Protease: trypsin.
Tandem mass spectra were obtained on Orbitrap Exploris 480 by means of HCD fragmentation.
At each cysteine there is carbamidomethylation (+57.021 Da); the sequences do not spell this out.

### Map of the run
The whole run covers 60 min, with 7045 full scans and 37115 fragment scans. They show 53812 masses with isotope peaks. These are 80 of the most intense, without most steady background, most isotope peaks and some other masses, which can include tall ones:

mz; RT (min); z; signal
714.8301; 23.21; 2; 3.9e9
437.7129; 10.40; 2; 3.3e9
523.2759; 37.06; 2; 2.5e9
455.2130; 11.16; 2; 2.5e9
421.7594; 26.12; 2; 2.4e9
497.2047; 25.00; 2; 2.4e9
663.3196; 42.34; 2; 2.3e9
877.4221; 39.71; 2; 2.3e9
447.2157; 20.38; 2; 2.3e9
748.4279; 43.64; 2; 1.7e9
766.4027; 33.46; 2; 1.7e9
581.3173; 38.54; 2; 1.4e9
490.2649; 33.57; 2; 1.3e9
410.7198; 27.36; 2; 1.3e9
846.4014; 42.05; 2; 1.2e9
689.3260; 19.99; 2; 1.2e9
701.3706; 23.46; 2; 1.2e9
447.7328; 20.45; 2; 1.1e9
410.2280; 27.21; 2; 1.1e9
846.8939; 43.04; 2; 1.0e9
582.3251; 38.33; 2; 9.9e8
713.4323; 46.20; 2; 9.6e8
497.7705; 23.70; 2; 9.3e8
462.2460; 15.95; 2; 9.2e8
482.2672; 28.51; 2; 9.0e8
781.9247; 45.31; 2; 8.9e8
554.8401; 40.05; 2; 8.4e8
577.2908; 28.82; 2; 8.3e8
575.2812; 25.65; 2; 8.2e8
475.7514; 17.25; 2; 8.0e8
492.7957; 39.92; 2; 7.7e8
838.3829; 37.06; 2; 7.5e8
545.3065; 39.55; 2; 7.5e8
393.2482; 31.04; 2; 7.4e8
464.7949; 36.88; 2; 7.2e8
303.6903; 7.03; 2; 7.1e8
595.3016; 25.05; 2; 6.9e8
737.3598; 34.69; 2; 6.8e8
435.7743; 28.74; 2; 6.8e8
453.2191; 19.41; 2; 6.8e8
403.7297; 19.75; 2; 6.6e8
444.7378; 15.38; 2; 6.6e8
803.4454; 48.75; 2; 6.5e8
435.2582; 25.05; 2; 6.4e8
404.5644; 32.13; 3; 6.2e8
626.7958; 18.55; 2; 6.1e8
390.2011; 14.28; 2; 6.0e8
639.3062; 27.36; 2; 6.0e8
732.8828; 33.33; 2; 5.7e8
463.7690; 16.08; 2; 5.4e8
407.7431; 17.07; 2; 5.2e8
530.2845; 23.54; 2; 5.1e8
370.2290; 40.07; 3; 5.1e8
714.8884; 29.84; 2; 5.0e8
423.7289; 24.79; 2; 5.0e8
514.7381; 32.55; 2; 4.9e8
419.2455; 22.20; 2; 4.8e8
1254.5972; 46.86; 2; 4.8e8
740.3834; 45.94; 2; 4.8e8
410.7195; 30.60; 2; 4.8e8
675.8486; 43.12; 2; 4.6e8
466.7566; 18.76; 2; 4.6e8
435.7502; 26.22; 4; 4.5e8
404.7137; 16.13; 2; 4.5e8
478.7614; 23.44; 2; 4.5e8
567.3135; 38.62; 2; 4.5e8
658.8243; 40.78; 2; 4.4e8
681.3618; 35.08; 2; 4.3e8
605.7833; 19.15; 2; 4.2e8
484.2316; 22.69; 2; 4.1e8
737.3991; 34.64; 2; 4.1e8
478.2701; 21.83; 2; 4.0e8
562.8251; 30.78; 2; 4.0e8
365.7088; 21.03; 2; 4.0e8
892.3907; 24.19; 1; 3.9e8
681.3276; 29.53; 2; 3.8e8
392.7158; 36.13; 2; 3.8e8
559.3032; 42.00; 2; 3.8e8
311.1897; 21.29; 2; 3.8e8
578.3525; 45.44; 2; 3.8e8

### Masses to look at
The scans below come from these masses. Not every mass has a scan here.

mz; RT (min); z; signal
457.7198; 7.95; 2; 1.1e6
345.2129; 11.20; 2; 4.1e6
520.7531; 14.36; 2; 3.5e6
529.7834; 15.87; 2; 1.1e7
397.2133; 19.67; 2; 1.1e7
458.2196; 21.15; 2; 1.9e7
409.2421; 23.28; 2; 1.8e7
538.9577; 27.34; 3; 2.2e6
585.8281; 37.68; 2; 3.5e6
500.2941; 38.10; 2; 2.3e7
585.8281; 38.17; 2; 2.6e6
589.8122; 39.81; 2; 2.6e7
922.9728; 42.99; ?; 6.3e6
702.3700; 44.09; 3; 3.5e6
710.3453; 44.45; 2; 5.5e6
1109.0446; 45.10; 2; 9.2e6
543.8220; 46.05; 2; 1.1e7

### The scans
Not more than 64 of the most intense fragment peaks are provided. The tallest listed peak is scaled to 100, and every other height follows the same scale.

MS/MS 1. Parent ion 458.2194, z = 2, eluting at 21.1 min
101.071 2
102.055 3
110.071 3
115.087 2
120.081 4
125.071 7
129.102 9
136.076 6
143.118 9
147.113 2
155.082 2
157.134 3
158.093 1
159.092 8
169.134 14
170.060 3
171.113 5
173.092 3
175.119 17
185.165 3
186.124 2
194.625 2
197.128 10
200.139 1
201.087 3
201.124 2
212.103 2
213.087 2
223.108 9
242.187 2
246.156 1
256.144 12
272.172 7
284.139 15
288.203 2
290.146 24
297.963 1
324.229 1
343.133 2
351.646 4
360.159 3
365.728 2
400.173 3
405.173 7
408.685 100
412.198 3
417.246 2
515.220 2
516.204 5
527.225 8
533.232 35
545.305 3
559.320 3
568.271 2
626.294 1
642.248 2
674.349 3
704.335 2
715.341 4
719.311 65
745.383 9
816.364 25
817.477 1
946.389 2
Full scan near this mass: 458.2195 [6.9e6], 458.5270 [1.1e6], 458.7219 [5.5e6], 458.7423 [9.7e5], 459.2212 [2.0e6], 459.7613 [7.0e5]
Best match: VPWQDDR (confidence 99%)
Assignments:
* 408.685 = y6 2+
* 719.311 = y5
* 533.232 = y4
* 816.364 = y6
* 290.146 = y2
* 175.119 = y1
* 284.139 = internal PW
* 169.134 = a2
* 256.144 = internal PW-CO
* 197.128 = b2
* 527.225 = internal PWQD
* 159.092 = Imm-W
* 405.173 = y3
* 516.204 = y4-NH3
* 351.646 = y5-NH3 2+
* 360.159 = y5 2+
* 412.198 = internal PWQ
* 400.173 = y6-NH3 2+
* 515.220 = y4-H2O
* 642.248 = internal PWQDD
* 101.071 = Imm-Q
* 158.093 = y1-NH3
* 626.294 = b5

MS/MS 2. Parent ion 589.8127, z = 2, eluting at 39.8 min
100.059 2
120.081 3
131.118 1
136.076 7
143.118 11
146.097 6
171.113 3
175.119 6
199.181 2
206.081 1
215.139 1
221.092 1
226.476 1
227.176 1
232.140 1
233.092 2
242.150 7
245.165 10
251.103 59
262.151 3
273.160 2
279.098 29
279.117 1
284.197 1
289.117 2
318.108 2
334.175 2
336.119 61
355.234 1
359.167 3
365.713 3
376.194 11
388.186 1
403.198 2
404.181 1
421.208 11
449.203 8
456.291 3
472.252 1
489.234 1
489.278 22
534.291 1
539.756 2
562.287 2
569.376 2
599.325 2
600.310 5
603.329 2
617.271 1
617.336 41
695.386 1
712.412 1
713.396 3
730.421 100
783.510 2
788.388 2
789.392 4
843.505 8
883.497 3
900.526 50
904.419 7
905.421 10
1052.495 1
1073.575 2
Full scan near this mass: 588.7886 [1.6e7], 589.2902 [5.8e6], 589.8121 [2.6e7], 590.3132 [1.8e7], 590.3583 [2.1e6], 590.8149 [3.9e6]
Best match: DYGILQINSR (confidence 99%)
Assignments:
* 730.421 = y6
* 336.119 = b3
* 251.103 = a2
* 900.526 = y8
* 617.336 = y5
* 279.098 = b2
* 489.278 = y4
* 376.194 = y3
* 143.118 = internal GI-CO
* 421.208 = a4
* 449.203 = b4
* 843.505 = y7
* 136.076 = Imm-Y
* 242.150 = internal LQ
* 175.119 = y1
* 600.310 = y5-NH3
* 359.167 = y3-NH3
* 262.151 = y2
* 171.113 = internal GI
* 365.713 = y6 2+
* 883.497 = y8-NH3
* 713.396 = y6-NH3
* 562.287 = b5
* 599.325 = y5-H2O
* 318.108 = b3-H2O
* 199.181 = internal IL-CO
* 334.175 = internal YGI
* 284.197 = internal GIL
* 355.234 = internal ILQ
* 221.092 = internal YG
* 472.252 = y4-NH3
* 712.412 = y6-H2O
* 534.291 = a5
* 227.176 = internal IL

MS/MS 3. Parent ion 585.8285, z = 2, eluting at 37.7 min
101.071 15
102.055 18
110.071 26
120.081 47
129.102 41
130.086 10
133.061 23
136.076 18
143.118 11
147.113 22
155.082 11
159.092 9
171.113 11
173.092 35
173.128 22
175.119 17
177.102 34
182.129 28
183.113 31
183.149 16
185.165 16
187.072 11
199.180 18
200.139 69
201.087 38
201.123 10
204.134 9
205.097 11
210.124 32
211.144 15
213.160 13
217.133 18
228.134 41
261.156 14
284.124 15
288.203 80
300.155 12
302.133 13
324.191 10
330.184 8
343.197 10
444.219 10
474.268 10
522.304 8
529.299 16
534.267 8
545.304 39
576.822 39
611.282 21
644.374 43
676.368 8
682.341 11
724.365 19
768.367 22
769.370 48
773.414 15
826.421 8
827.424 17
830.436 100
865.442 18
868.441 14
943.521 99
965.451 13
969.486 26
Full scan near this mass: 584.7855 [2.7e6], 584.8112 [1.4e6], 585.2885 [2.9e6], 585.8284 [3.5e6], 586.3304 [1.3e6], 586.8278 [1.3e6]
Best match: QVIGQ[+0.9840]VAADLR (confidence 99%)
Assignments:
* 830.436 = y8
* 943.521 = y9
* 288.203 = y2
* 200.139 = a2
* 644.374 = y6
* 228.134 = b2
* 576.822 = parent-H2O 2+
* 545.304 = y5
* 210.124 = b2-H2O
* 865.442 = b9-H2O
* 175.119 = y1
* 185.165 = internal VI-CO
* 101.071 = a1
* 773.414 = y7
* 213.160 = internal VI
* 300.155 = internal IGQ[+0.9840]
* 171.113 = internal IG
* 187.072 = internal GQ[+0.9840]
* 143.118 = internal IG-CO
* 474.268 = y4
* 324.191 = b3-NH3

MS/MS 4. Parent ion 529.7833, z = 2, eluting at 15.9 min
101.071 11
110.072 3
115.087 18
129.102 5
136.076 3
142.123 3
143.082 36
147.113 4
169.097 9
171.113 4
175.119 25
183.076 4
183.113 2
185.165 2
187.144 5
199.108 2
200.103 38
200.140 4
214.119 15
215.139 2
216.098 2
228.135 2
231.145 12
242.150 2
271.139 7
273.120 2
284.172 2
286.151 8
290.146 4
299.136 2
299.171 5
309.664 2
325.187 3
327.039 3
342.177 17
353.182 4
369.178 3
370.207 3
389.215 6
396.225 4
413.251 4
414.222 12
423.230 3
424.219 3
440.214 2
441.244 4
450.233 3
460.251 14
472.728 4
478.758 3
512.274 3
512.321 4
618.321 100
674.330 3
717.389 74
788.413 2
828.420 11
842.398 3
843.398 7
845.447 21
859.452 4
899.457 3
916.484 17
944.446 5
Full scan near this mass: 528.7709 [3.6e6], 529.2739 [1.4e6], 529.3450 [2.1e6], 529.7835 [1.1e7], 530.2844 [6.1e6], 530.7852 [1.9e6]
Best match: AAAQVSAAVDR (confidence 99%)
Assignments:
* 618.321 = y6
* 717.389 = y7
* 200.103 = internal AQ
* 143.082 = b2
* 175.119 = y1
* 845.447 = y8
* 115.087 = a2
* 916.484 = y9
* 342.177 = b4
* 214.119 = b3
* 460.251 = y4
* 414.222 = y8-H2O 2+
* 828.420 = y8-NH3
* 101.071 = Imm-Q
* 271.139 = internal AAQ
* 389.215 = y3
* 299.171 = internal AQV
* 290.146 = y2
* 441.244 = b5
* 171.113 = internal AV
* 413.251 = a5
* 200.140 = internal QV-CO
* 370.207 = internal AAQV
* 450.233 = y9-NH3 2+
* 899.457 = y9-NH3
* 424.219 = b5-NH3
* 423.230 = y8 2+
* 273.120 = y2-NH3
* 309.664 = y6 2+
* 228.135 = internal QV
* 242.150 = internal AAV

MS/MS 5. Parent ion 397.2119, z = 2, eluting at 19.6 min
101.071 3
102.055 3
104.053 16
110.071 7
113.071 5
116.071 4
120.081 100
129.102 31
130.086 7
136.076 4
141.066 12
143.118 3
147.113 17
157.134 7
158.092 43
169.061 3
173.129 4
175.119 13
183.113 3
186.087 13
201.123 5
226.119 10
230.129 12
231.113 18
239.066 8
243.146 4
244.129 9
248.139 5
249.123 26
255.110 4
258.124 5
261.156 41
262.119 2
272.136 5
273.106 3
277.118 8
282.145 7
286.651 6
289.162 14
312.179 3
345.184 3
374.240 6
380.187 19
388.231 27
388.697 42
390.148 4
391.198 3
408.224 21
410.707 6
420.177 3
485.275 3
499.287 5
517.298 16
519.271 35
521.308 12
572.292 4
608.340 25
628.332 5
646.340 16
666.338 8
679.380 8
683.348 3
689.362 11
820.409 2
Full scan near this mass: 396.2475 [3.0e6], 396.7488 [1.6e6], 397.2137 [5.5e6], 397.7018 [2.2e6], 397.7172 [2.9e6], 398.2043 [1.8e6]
Best match: NASLFNK (confidence 99%)
Assignments:
* 120.081 = Imm-F
* 158.092 = a2
* 388.697 = parent-NH3 2+
* 261.156 = y2
* 129.102 = y1-H2O
* 608.340 = y5
* 408.224 = y3
* 147.113 = y1
* 186.087 = b2
* 521.308 = y4
* 244.129 = y2-NH3
* 679.380 = y6
* 130.086 = y1-NH3
* 201.123 = internal SL
* 255.110 = b3-H2O
* 173.129 = internal SL-CO
* 243.146 = y2-H2O
* 169.061 = b2-NH3
* 183.113 = internal SL-H2O
* 391.198 = y3-NH3
* 262.119 = internal FN

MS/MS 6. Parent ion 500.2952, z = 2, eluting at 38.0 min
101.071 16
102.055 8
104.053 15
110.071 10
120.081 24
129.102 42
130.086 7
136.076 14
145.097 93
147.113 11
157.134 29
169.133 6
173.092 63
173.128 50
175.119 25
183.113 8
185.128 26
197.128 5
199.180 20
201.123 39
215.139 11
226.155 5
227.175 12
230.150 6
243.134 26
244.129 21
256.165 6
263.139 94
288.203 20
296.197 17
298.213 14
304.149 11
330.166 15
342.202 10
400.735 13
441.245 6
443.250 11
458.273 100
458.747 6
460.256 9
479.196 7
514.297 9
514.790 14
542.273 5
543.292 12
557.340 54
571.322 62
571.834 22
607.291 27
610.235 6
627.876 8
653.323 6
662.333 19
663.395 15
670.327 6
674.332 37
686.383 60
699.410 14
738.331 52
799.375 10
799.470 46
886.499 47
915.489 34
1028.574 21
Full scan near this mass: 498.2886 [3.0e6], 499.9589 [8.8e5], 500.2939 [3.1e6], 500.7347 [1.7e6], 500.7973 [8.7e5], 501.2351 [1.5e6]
Best match: LSLEVPVSR (confidence 99%)
Assignments:
* 458.273 = y4
* 686.383 = y6
* 557.340 = y5
* 173.128 = a2
* 886.499 = y8
* 799.470 = y7
* 201.123 = b2
* 175.119 = y1
* 296.197 = b3-H2O
* 330.166 = internal SLE
* 443.250 = b4
* 342.202 = internal LEV
* 183.113 = b2-H2O
* 102.055 = Imm-E
* 441.245 = y4-NH3
Looks chimeric with: TAAILLDTKGPEIR (3+), giving b2 173.092, b3 244.129, y2 288.203, y4 514.297, y5 571.322, y6 699.410, y8 915.489, y9 1028.574

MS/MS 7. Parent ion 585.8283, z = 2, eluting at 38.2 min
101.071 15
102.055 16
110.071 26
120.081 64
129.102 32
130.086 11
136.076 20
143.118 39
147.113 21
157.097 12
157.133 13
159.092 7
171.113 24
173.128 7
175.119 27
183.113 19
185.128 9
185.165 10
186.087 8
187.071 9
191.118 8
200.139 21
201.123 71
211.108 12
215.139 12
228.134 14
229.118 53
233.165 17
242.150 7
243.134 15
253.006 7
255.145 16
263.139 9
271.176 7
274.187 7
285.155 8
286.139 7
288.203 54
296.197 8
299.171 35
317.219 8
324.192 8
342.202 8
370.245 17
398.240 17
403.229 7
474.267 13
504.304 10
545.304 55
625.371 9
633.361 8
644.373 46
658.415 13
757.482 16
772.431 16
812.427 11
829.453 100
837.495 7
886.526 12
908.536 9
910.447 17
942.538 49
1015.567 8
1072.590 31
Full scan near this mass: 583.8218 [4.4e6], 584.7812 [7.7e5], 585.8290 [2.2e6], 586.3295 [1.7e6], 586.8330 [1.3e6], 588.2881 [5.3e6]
Same precursor as scan 3. A modification may sit on another residue here, which would move the fragments between the two sites. Shared peaks include that scan's y1, y2, y4, y5 and y6.
Best match: Q[+0.9840]VIGQVAADLR (confidence 98%)
Assignments:
* 829.453 = y8
* 201.123 = a2
* 545.304 = y5
* 288.203 = y2
* 229.118 = b2
* 942.538 = y9
* 644.373 = y6
* 143.118 = internal IG-CO
* 299.171 = internal IGQ
* 175.119 = y1
* 171.113 = internal IG
* 200.139 = internal QV-CO
* 398.240 = internal VIGQ
* 772.431 = y7
* 102.055 = a1
* 101.071 = Imm-Q
* 228.134 = internal QV
* 474.267 = y4
* 211.108 = b2-H2O
* 812.427 = y8-NH3
* 187.071 = internal AD
* 186.087 = internal GQ
* 324.192 = b3-H2O
* 285.155 = internal GQV
* 342.202 = b3
* 271.176 = y2-NH3
* 242.150 = internal VAA
* 403.229 = y3

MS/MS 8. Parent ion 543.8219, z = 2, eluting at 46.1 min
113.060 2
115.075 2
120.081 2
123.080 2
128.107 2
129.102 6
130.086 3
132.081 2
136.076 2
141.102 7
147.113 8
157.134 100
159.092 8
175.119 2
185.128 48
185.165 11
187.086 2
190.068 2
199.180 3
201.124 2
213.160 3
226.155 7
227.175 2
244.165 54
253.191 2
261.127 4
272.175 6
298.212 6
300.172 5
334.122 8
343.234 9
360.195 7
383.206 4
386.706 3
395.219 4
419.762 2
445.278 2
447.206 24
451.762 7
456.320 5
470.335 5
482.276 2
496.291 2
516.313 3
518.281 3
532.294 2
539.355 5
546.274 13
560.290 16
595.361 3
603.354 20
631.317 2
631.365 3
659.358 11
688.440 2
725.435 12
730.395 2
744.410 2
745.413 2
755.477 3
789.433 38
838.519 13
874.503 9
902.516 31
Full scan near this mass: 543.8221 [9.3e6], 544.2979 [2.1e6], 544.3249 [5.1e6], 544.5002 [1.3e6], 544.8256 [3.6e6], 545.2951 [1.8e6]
Best match: AILWM[+15.9949]IVPK (confidence 99%)
Assignments:
* 157.134 = a2
* 244.165 = y2
* 185.128 = b2
* 789.433 = y6
* 902.516 = y7
* 447.206 = internal LWM[+15.9949]
* 603.354 = y5
* 560.290 = internal ILWM[+15.9949]
* 838.519 = y7-CH4SO
* 546.274 = internal WM[+15.9949]IV
* 725.435 = y6-CH4SO
* 185.165 = internal IV-CO
* 343.234 = y3
* 334.122 = internal WM[+15.9949]
* 147.113 = y1
* 159.092 = Imm-W
* 451.762 = y7 2+
* 360.195 = internal M[+15.9949]IV
* 226.155 = y2-H2O
* 129.102 = y1-H2O
* 298.212 = b3
* 272.175 = internal LW-CO
* 300.172 = internal LW
* 456.320 = y4
* 539.355 = y5-CH4SO
* 395.219 = y6 2+
* 261.127 = internal M[+15.9949]I
* 213.160 = internal IV
* 199.180 = internal IL-CO
* 130.086 = y1-NH3
* 386.706 = y6-NH3 2+
* 419.762 = y7-CH4SO 2+
* 744.410 = b6
* 227.175 = internal IL

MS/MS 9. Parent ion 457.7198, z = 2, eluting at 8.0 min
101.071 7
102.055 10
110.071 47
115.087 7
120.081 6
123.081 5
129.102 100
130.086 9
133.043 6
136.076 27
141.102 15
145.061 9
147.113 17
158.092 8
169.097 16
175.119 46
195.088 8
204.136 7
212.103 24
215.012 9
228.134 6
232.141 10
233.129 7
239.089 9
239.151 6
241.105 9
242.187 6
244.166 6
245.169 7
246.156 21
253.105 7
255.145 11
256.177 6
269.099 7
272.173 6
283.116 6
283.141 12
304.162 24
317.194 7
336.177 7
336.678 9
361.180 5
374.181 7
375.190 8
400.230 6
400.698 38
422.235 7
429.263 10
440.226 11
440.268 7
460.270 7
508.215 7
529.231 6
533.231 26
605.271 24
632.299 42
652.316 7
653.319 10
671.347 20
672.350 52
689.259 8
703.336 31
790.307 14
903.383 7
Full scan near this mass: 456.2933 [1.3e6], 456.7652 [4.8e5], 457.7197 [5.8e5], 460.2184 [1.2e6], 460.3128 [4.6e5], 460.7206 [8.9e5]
Best match: GGPAVNDER (confidence 99%)
Assignments:
* 175.119 = y1
* 632.299 = y5
* 400.698 = y7 2+
* 703.336 = y6
* 533.231 = y4
* 304.162 = y2
* 212.103 = b3
* 283.141 = b4
* 255.145 = a4
* 102.055 = Imm-E
* 158.092 = y1-NH3

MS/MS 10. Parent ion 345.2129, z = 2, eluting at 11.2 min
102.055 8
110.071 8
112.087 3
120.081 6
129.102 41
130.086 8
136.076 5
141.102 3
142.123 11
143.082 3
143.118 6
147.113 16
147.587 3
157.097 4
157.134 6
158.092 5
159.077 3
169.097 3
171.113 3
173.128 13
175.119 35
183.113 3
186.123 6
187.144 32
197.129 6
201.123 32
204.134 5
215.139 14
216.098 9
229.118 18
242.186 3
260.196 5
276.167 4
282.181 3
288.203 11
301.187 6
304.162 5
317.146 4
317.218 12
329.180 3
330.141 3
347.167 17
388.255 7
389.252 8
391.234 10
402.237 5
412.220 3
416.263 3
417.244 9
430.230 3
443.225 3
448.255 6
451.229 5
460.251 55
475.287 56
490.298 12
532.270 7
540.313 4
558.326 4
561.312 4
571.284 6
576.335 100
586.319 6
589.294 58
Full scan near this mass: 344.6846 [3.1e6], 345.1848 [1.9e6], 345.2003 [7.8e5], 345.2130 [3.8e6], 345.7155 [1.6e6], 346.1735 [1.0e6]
Best match: ITSAGLK (confidence 99%)
Assignments:
* 576.335 = y6
* 475.287 = y5
* 129.102 = y1-H2O
* 187.144 = a2
* 147.113 = y1
* 215.139 = b2
* 317.218 = y3
* 216.098 = internal SAG
* 130.086 = y1-NH3
* 388.255 = y4
* 197.129 = b2-H2O
* 260.196 = y2
* 402.237 = a5
* 558.326 = y6-H2O
* 317.146 = internal TSAG
* 329.180 = internal SAGL
* 430.230 = b5
* 412.220 = b5-H2O
* 242.186 = y2-H2O

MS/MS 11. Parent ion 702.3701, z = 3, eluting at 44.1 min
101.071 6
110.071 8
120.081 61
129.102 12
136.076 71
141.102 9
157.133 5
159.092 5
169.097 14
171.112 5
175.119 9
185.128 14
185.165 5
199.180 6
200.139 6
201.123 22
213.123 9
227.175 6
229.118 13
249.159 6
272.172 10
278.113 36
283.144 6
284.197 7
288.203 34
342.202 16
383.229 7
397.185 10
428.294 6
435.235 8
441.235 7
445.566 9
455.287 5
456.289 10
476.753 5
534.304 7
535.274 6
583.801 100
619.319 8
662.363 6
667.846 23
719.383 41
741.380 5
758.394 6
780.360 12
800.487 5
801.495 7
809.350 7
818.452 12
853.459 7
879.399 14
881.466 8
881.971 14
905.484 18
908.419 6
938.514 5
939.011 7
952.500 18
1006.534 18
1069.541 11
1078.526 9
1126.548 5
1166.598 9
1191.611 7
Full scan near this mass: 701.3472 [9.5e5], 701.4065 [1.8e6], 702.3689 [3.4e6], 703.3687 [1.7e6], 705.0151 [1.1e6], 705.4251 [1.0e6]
Best match: IAGHLGFGQAFTSVGQVYPR (confidence 99%)
Assignments:
* 136.076 = Imm-Y
* 120.081 = Imm-F
* 719.383 = y6
* 667.846 = y12-H2O 2+
* 1006.534 = y9
* 905.484 = y8
* 952.500 = b10
* 185.128 = b2
* 818.452 = y7
* 272.172 = y2
* 175.119 = y1
* 881.466 = b9
* 435.235 = y3
* 110.071 = Imm-H
* 534.304 = y4
* 441.235 = b9 2+
* 101.071 = Imm-Q
* 662.363 = y5
* 476.753 = b10 2+
* 157.133 = a2

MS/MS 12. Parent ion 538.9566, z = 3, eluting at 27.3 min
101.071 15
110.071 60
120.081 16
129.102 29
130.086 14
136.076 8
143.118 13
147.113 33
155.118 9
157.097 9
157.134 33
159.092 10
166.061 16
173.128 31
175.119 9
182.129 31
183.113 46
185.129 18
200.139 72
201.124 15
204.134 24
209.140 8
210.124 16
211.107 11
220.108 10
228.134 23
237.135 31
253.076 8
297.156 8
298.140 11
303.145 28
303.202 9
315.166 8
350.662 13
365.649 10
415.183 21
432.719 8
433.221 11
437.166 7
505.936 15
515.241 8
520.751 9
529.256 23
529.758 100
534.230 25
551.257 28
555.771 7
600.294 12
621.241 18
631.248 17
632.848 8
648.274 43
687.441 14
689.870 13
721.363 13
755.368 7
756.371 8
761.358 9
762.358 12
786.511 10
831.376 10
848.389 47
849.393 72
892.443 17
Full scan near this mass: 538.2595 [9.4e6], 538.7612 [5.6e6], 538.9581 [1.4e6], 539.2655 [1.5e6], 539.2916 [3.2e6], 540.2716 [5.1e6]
Best match: VHNPDHEVTVALVGK (confidence 99%)
Assignments:
* 110.071 = Imm-H
* 147.113 = y1
* 237.135 = b2
* 129.102 = y1-H2O
* 204.134 = y2
* 415.183 = b7 2+
* 505.936 = y14 3+
* 687.441 = y7
* 130.086 = y1-NH3
* 689.870 = y13 2+
* 350.662 = b6 2+
* 600.294 = b11 2+
* 786.511 = y8
* 303.202 = y3
* 632.848 = y12 2+
* 209.140 = a2
* 515.241 = b9 2+
* 555.771 = b10-H2O 2+

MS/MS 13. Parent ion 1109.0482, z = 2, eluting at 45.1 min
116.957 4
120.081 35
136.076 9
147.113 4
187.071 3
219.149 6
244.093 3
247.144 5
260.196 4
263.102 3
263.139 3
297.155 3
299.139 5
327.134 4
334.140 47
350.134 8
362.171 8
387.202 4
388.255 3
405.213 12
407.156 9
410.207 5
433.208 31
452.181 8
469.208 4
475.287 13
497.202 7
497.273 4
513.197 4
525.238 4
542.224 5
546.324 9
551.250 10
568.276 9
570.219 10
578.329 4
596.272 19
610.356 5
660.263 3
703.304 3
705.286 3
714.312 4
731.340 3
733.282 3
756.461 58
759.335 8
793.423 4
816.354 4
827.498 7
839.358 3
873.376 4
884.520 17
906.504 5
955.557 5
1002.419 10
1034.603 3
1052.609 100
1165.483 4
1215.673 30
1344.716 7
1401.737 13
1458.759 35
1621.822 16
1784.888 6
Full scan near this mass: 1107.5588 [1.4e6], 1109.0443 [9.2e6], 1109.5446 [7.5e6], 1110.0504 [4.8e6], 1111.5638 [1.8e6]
Best match: ADFVYYGGEYPAGAPLASQIK (confidence 99%)
Assignments:
* 1052.609 = y11
* 756.461 = y7
* 334.140 = b3
* 1458.759 = y15
* 120.081 = Imm-F
* 433.208 = b4
* 1215.673 = y12
* 596.272 = b5
* 884.520 = y9
* 1621.822 = y16
* 1401.737 = y14
* 475.287 = y4
* 405.213 = a4
* 1002.419 = b9
* 568.276 = a5
* 136.076 = Imm-Y
* 546.324 = y5
* 407.156 = internal YGGE
* 350.134 = internal GEY
* 362.171 = internal DFV
* 759.335 = b6
* 827.498 = y8
* 1344.716 = y13
* 219.149 = internal FV-CO
* 1784.888 = y17
* 955.557 = y10
* 410.207 = internal FVY
* 247.144 = internal FV
* 299.139 = internal YY-CO
* 610.356 = internal PLASQI
* 525.238 = internal DFVY
* 327.134 = internal YY
* 1165.483 = b10
* 147.113 = y1
* 497.273 = internal PLASQ
* 260.196 = y2
* 873.376 = b8
* 816.354 = b7
* 263.102 = internal DF
* 731.340 = a6
* 263.139 = internal VY
* 297.155 = internal PAGA
* 388.255 = y3
* 187.071 = b2
* 1034.603 = y11-H2O
* 244.093 = internal GGE

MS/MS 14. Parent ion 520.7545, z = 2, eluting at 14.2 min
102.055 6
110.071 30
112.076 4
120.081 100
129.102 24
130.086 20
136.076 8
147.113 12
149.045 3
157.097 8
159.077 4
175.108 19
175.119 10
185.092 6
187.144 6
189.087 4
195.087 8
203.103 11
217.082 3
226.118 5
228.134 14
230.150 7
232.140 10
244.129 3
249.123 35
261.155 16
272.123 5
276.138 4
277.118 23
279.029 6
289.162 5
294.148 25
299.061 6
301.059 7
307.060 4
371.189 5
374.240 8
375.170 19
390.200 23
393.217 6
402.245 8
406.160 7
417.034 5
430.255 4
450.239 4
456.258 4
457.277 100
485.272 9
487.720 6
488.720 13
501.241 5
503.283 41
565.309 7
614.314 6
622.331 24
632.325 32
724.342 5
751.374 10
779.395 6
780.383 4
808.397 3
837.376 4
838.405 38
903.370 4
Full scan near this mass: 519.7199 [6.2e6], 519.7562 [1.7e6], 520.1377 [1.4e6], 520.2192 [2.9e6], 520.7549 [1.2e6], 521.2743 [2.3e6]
Best match: TTSEGYAVGR (confidence 99%)
Assignments:
* 838.405 = y8
* 622.331 = y6
* 175.108 = a2
* 203.103 = b2
* 175.119 = y1
* 751.374 = y7
* 232.140 = y2
* 402.245 = y4
* 136.076 = Imm-Y
* 565.309 = y5
* 185.092 = b2-H2O
* 102.055 = Imm-E
* 272.123 = b3-H2O

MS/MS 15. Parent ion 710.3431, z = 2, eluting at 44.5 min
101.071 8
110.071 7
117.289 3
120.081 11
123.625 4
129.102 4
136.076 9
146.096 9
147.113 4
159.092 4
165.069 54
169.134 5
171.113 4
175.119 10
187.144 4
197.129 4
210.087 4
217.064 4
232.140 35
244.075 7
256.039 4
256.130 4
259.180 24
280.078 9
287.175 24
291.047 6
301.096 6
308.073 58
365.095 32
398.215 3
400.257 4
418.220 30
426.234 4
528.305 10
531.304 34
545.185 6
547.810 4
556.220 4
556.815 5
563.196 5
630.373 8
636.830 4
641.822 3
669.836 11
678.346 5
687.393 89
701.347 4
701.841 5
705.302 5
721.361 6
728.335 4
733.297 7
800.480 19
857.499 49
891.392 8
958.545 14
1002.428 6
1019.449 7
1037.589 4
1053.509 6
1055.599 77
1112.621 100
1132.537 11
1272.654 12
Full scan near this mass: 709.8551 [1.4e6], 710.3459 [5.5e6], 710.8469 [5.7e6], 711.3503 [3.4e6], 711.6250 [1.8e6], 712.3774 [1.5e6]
Best match: M[+15.9949]CGPTGIGVLWGR (confidence 90%)
Assignments:
* 1112.621 = y11
* 687.393 = y6
* 1055.599 = y10
* 308.073 = b2
* 857.499 = y8
* 232.140 = y2
* 531.304 = y4
* 365.095 = b3
* 418.220 = y3
* 800.480 = y7
* 958.545 = y9
* 1272.654 = y12
* 175.119 = y1
* 528.305 = y10 2+
* 280.078 = a2
* 630.373 = y5
* 244.075 = b2-CH4SO
* 733.297 = b7
* 301.096 = b3-CH4SO
* 545.185 = b5-H2O
* 678.346 = parent-CH4SO 2+
* 705.302 = a7
* 563.196 = b5
* 556.815 = y11 2+
* 1037.589 = y10-H2O
* 636.830 = y12 2+
* 701.347 = parent-H2O 2+
* 159.092 = Imm-W
* 556.220 = b6-CH4SO
* 547.810 = y11-H2O 2+
* 171.113 = internal GI
* 256.130 = internal GPT
* 426.234 = internal PTGIG

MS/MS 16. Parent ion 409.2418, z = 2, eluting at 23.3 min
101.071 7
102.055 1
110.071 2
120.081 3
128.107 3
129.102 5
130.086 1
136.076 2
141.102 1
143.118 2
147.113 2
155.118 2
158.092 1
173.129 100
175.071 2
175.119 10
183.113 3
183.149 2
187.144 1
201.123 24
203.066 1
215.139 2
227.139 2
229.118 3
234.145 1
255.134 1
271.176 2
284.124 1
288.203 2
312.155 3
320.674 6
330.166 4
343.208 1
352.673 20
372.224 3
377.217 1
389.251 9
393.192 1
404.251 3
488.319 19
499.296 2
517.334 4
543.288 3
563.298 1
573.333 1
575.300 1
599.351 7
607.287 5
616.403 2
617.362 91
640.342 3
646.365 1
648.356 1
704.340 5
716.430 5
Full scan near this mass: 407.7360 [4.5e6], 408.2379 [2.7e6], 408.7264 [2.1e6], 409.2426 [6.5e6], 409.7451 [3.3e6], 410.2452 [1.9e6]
Best match: TVEVTLR (confidence 99%)
Assignments:
* 173.129 = a2
* 617.362 = y5
* 201.123 = b2
* 488.319 = y4
* 175.119 = y1
* 389.251 = y3
* 599.351 = y5-H2O
* 716.430 = y6
* 330.166 = b3
* 229.118 = internal VE
* 372.224 = y3-NH3
* 183.113 = b2-H2O
* 312.155 = b3-H2O
* 288.203 = y2
* 271.176 = y2-NH3
* 215.139 = internal TL
* 187.144 = internal TL-CO
* 158.092 = y1-NH3
* 102.055 = Imm-E

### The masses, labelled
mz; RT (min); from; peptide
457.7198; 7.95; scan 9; GGPAVNDER
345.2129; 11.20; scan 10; ITSAGLK
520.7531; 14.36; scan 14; TTSEGYAVGR
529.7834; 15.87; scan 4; AAAQVSAAVDR
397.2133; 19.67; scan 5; NASLFNK
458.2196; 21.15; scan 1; VPWQDDR
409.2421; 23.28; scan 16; TVEVTLR
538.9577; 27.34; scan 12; VHNPDHEVTVALVGK
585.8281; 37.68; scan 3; QVIGQ[+0.9840]VAADLR
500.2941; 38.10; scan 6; LSLEVPVSR
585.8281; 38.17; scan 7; Q[+0.9840]VIGQVAADLR
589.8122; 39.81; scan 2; DYGILQINSR
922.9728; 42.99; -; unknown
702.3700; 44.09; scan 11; IAGHLGFGQAFTSVGQVYPR
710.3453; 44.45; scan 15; M[+15.9949]CGPTGIGVLWGR
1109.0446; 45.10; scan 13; ADFVYYGGEYPAGAPLASQIK
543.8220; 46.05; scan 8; AILWM[+15.9949]IVPK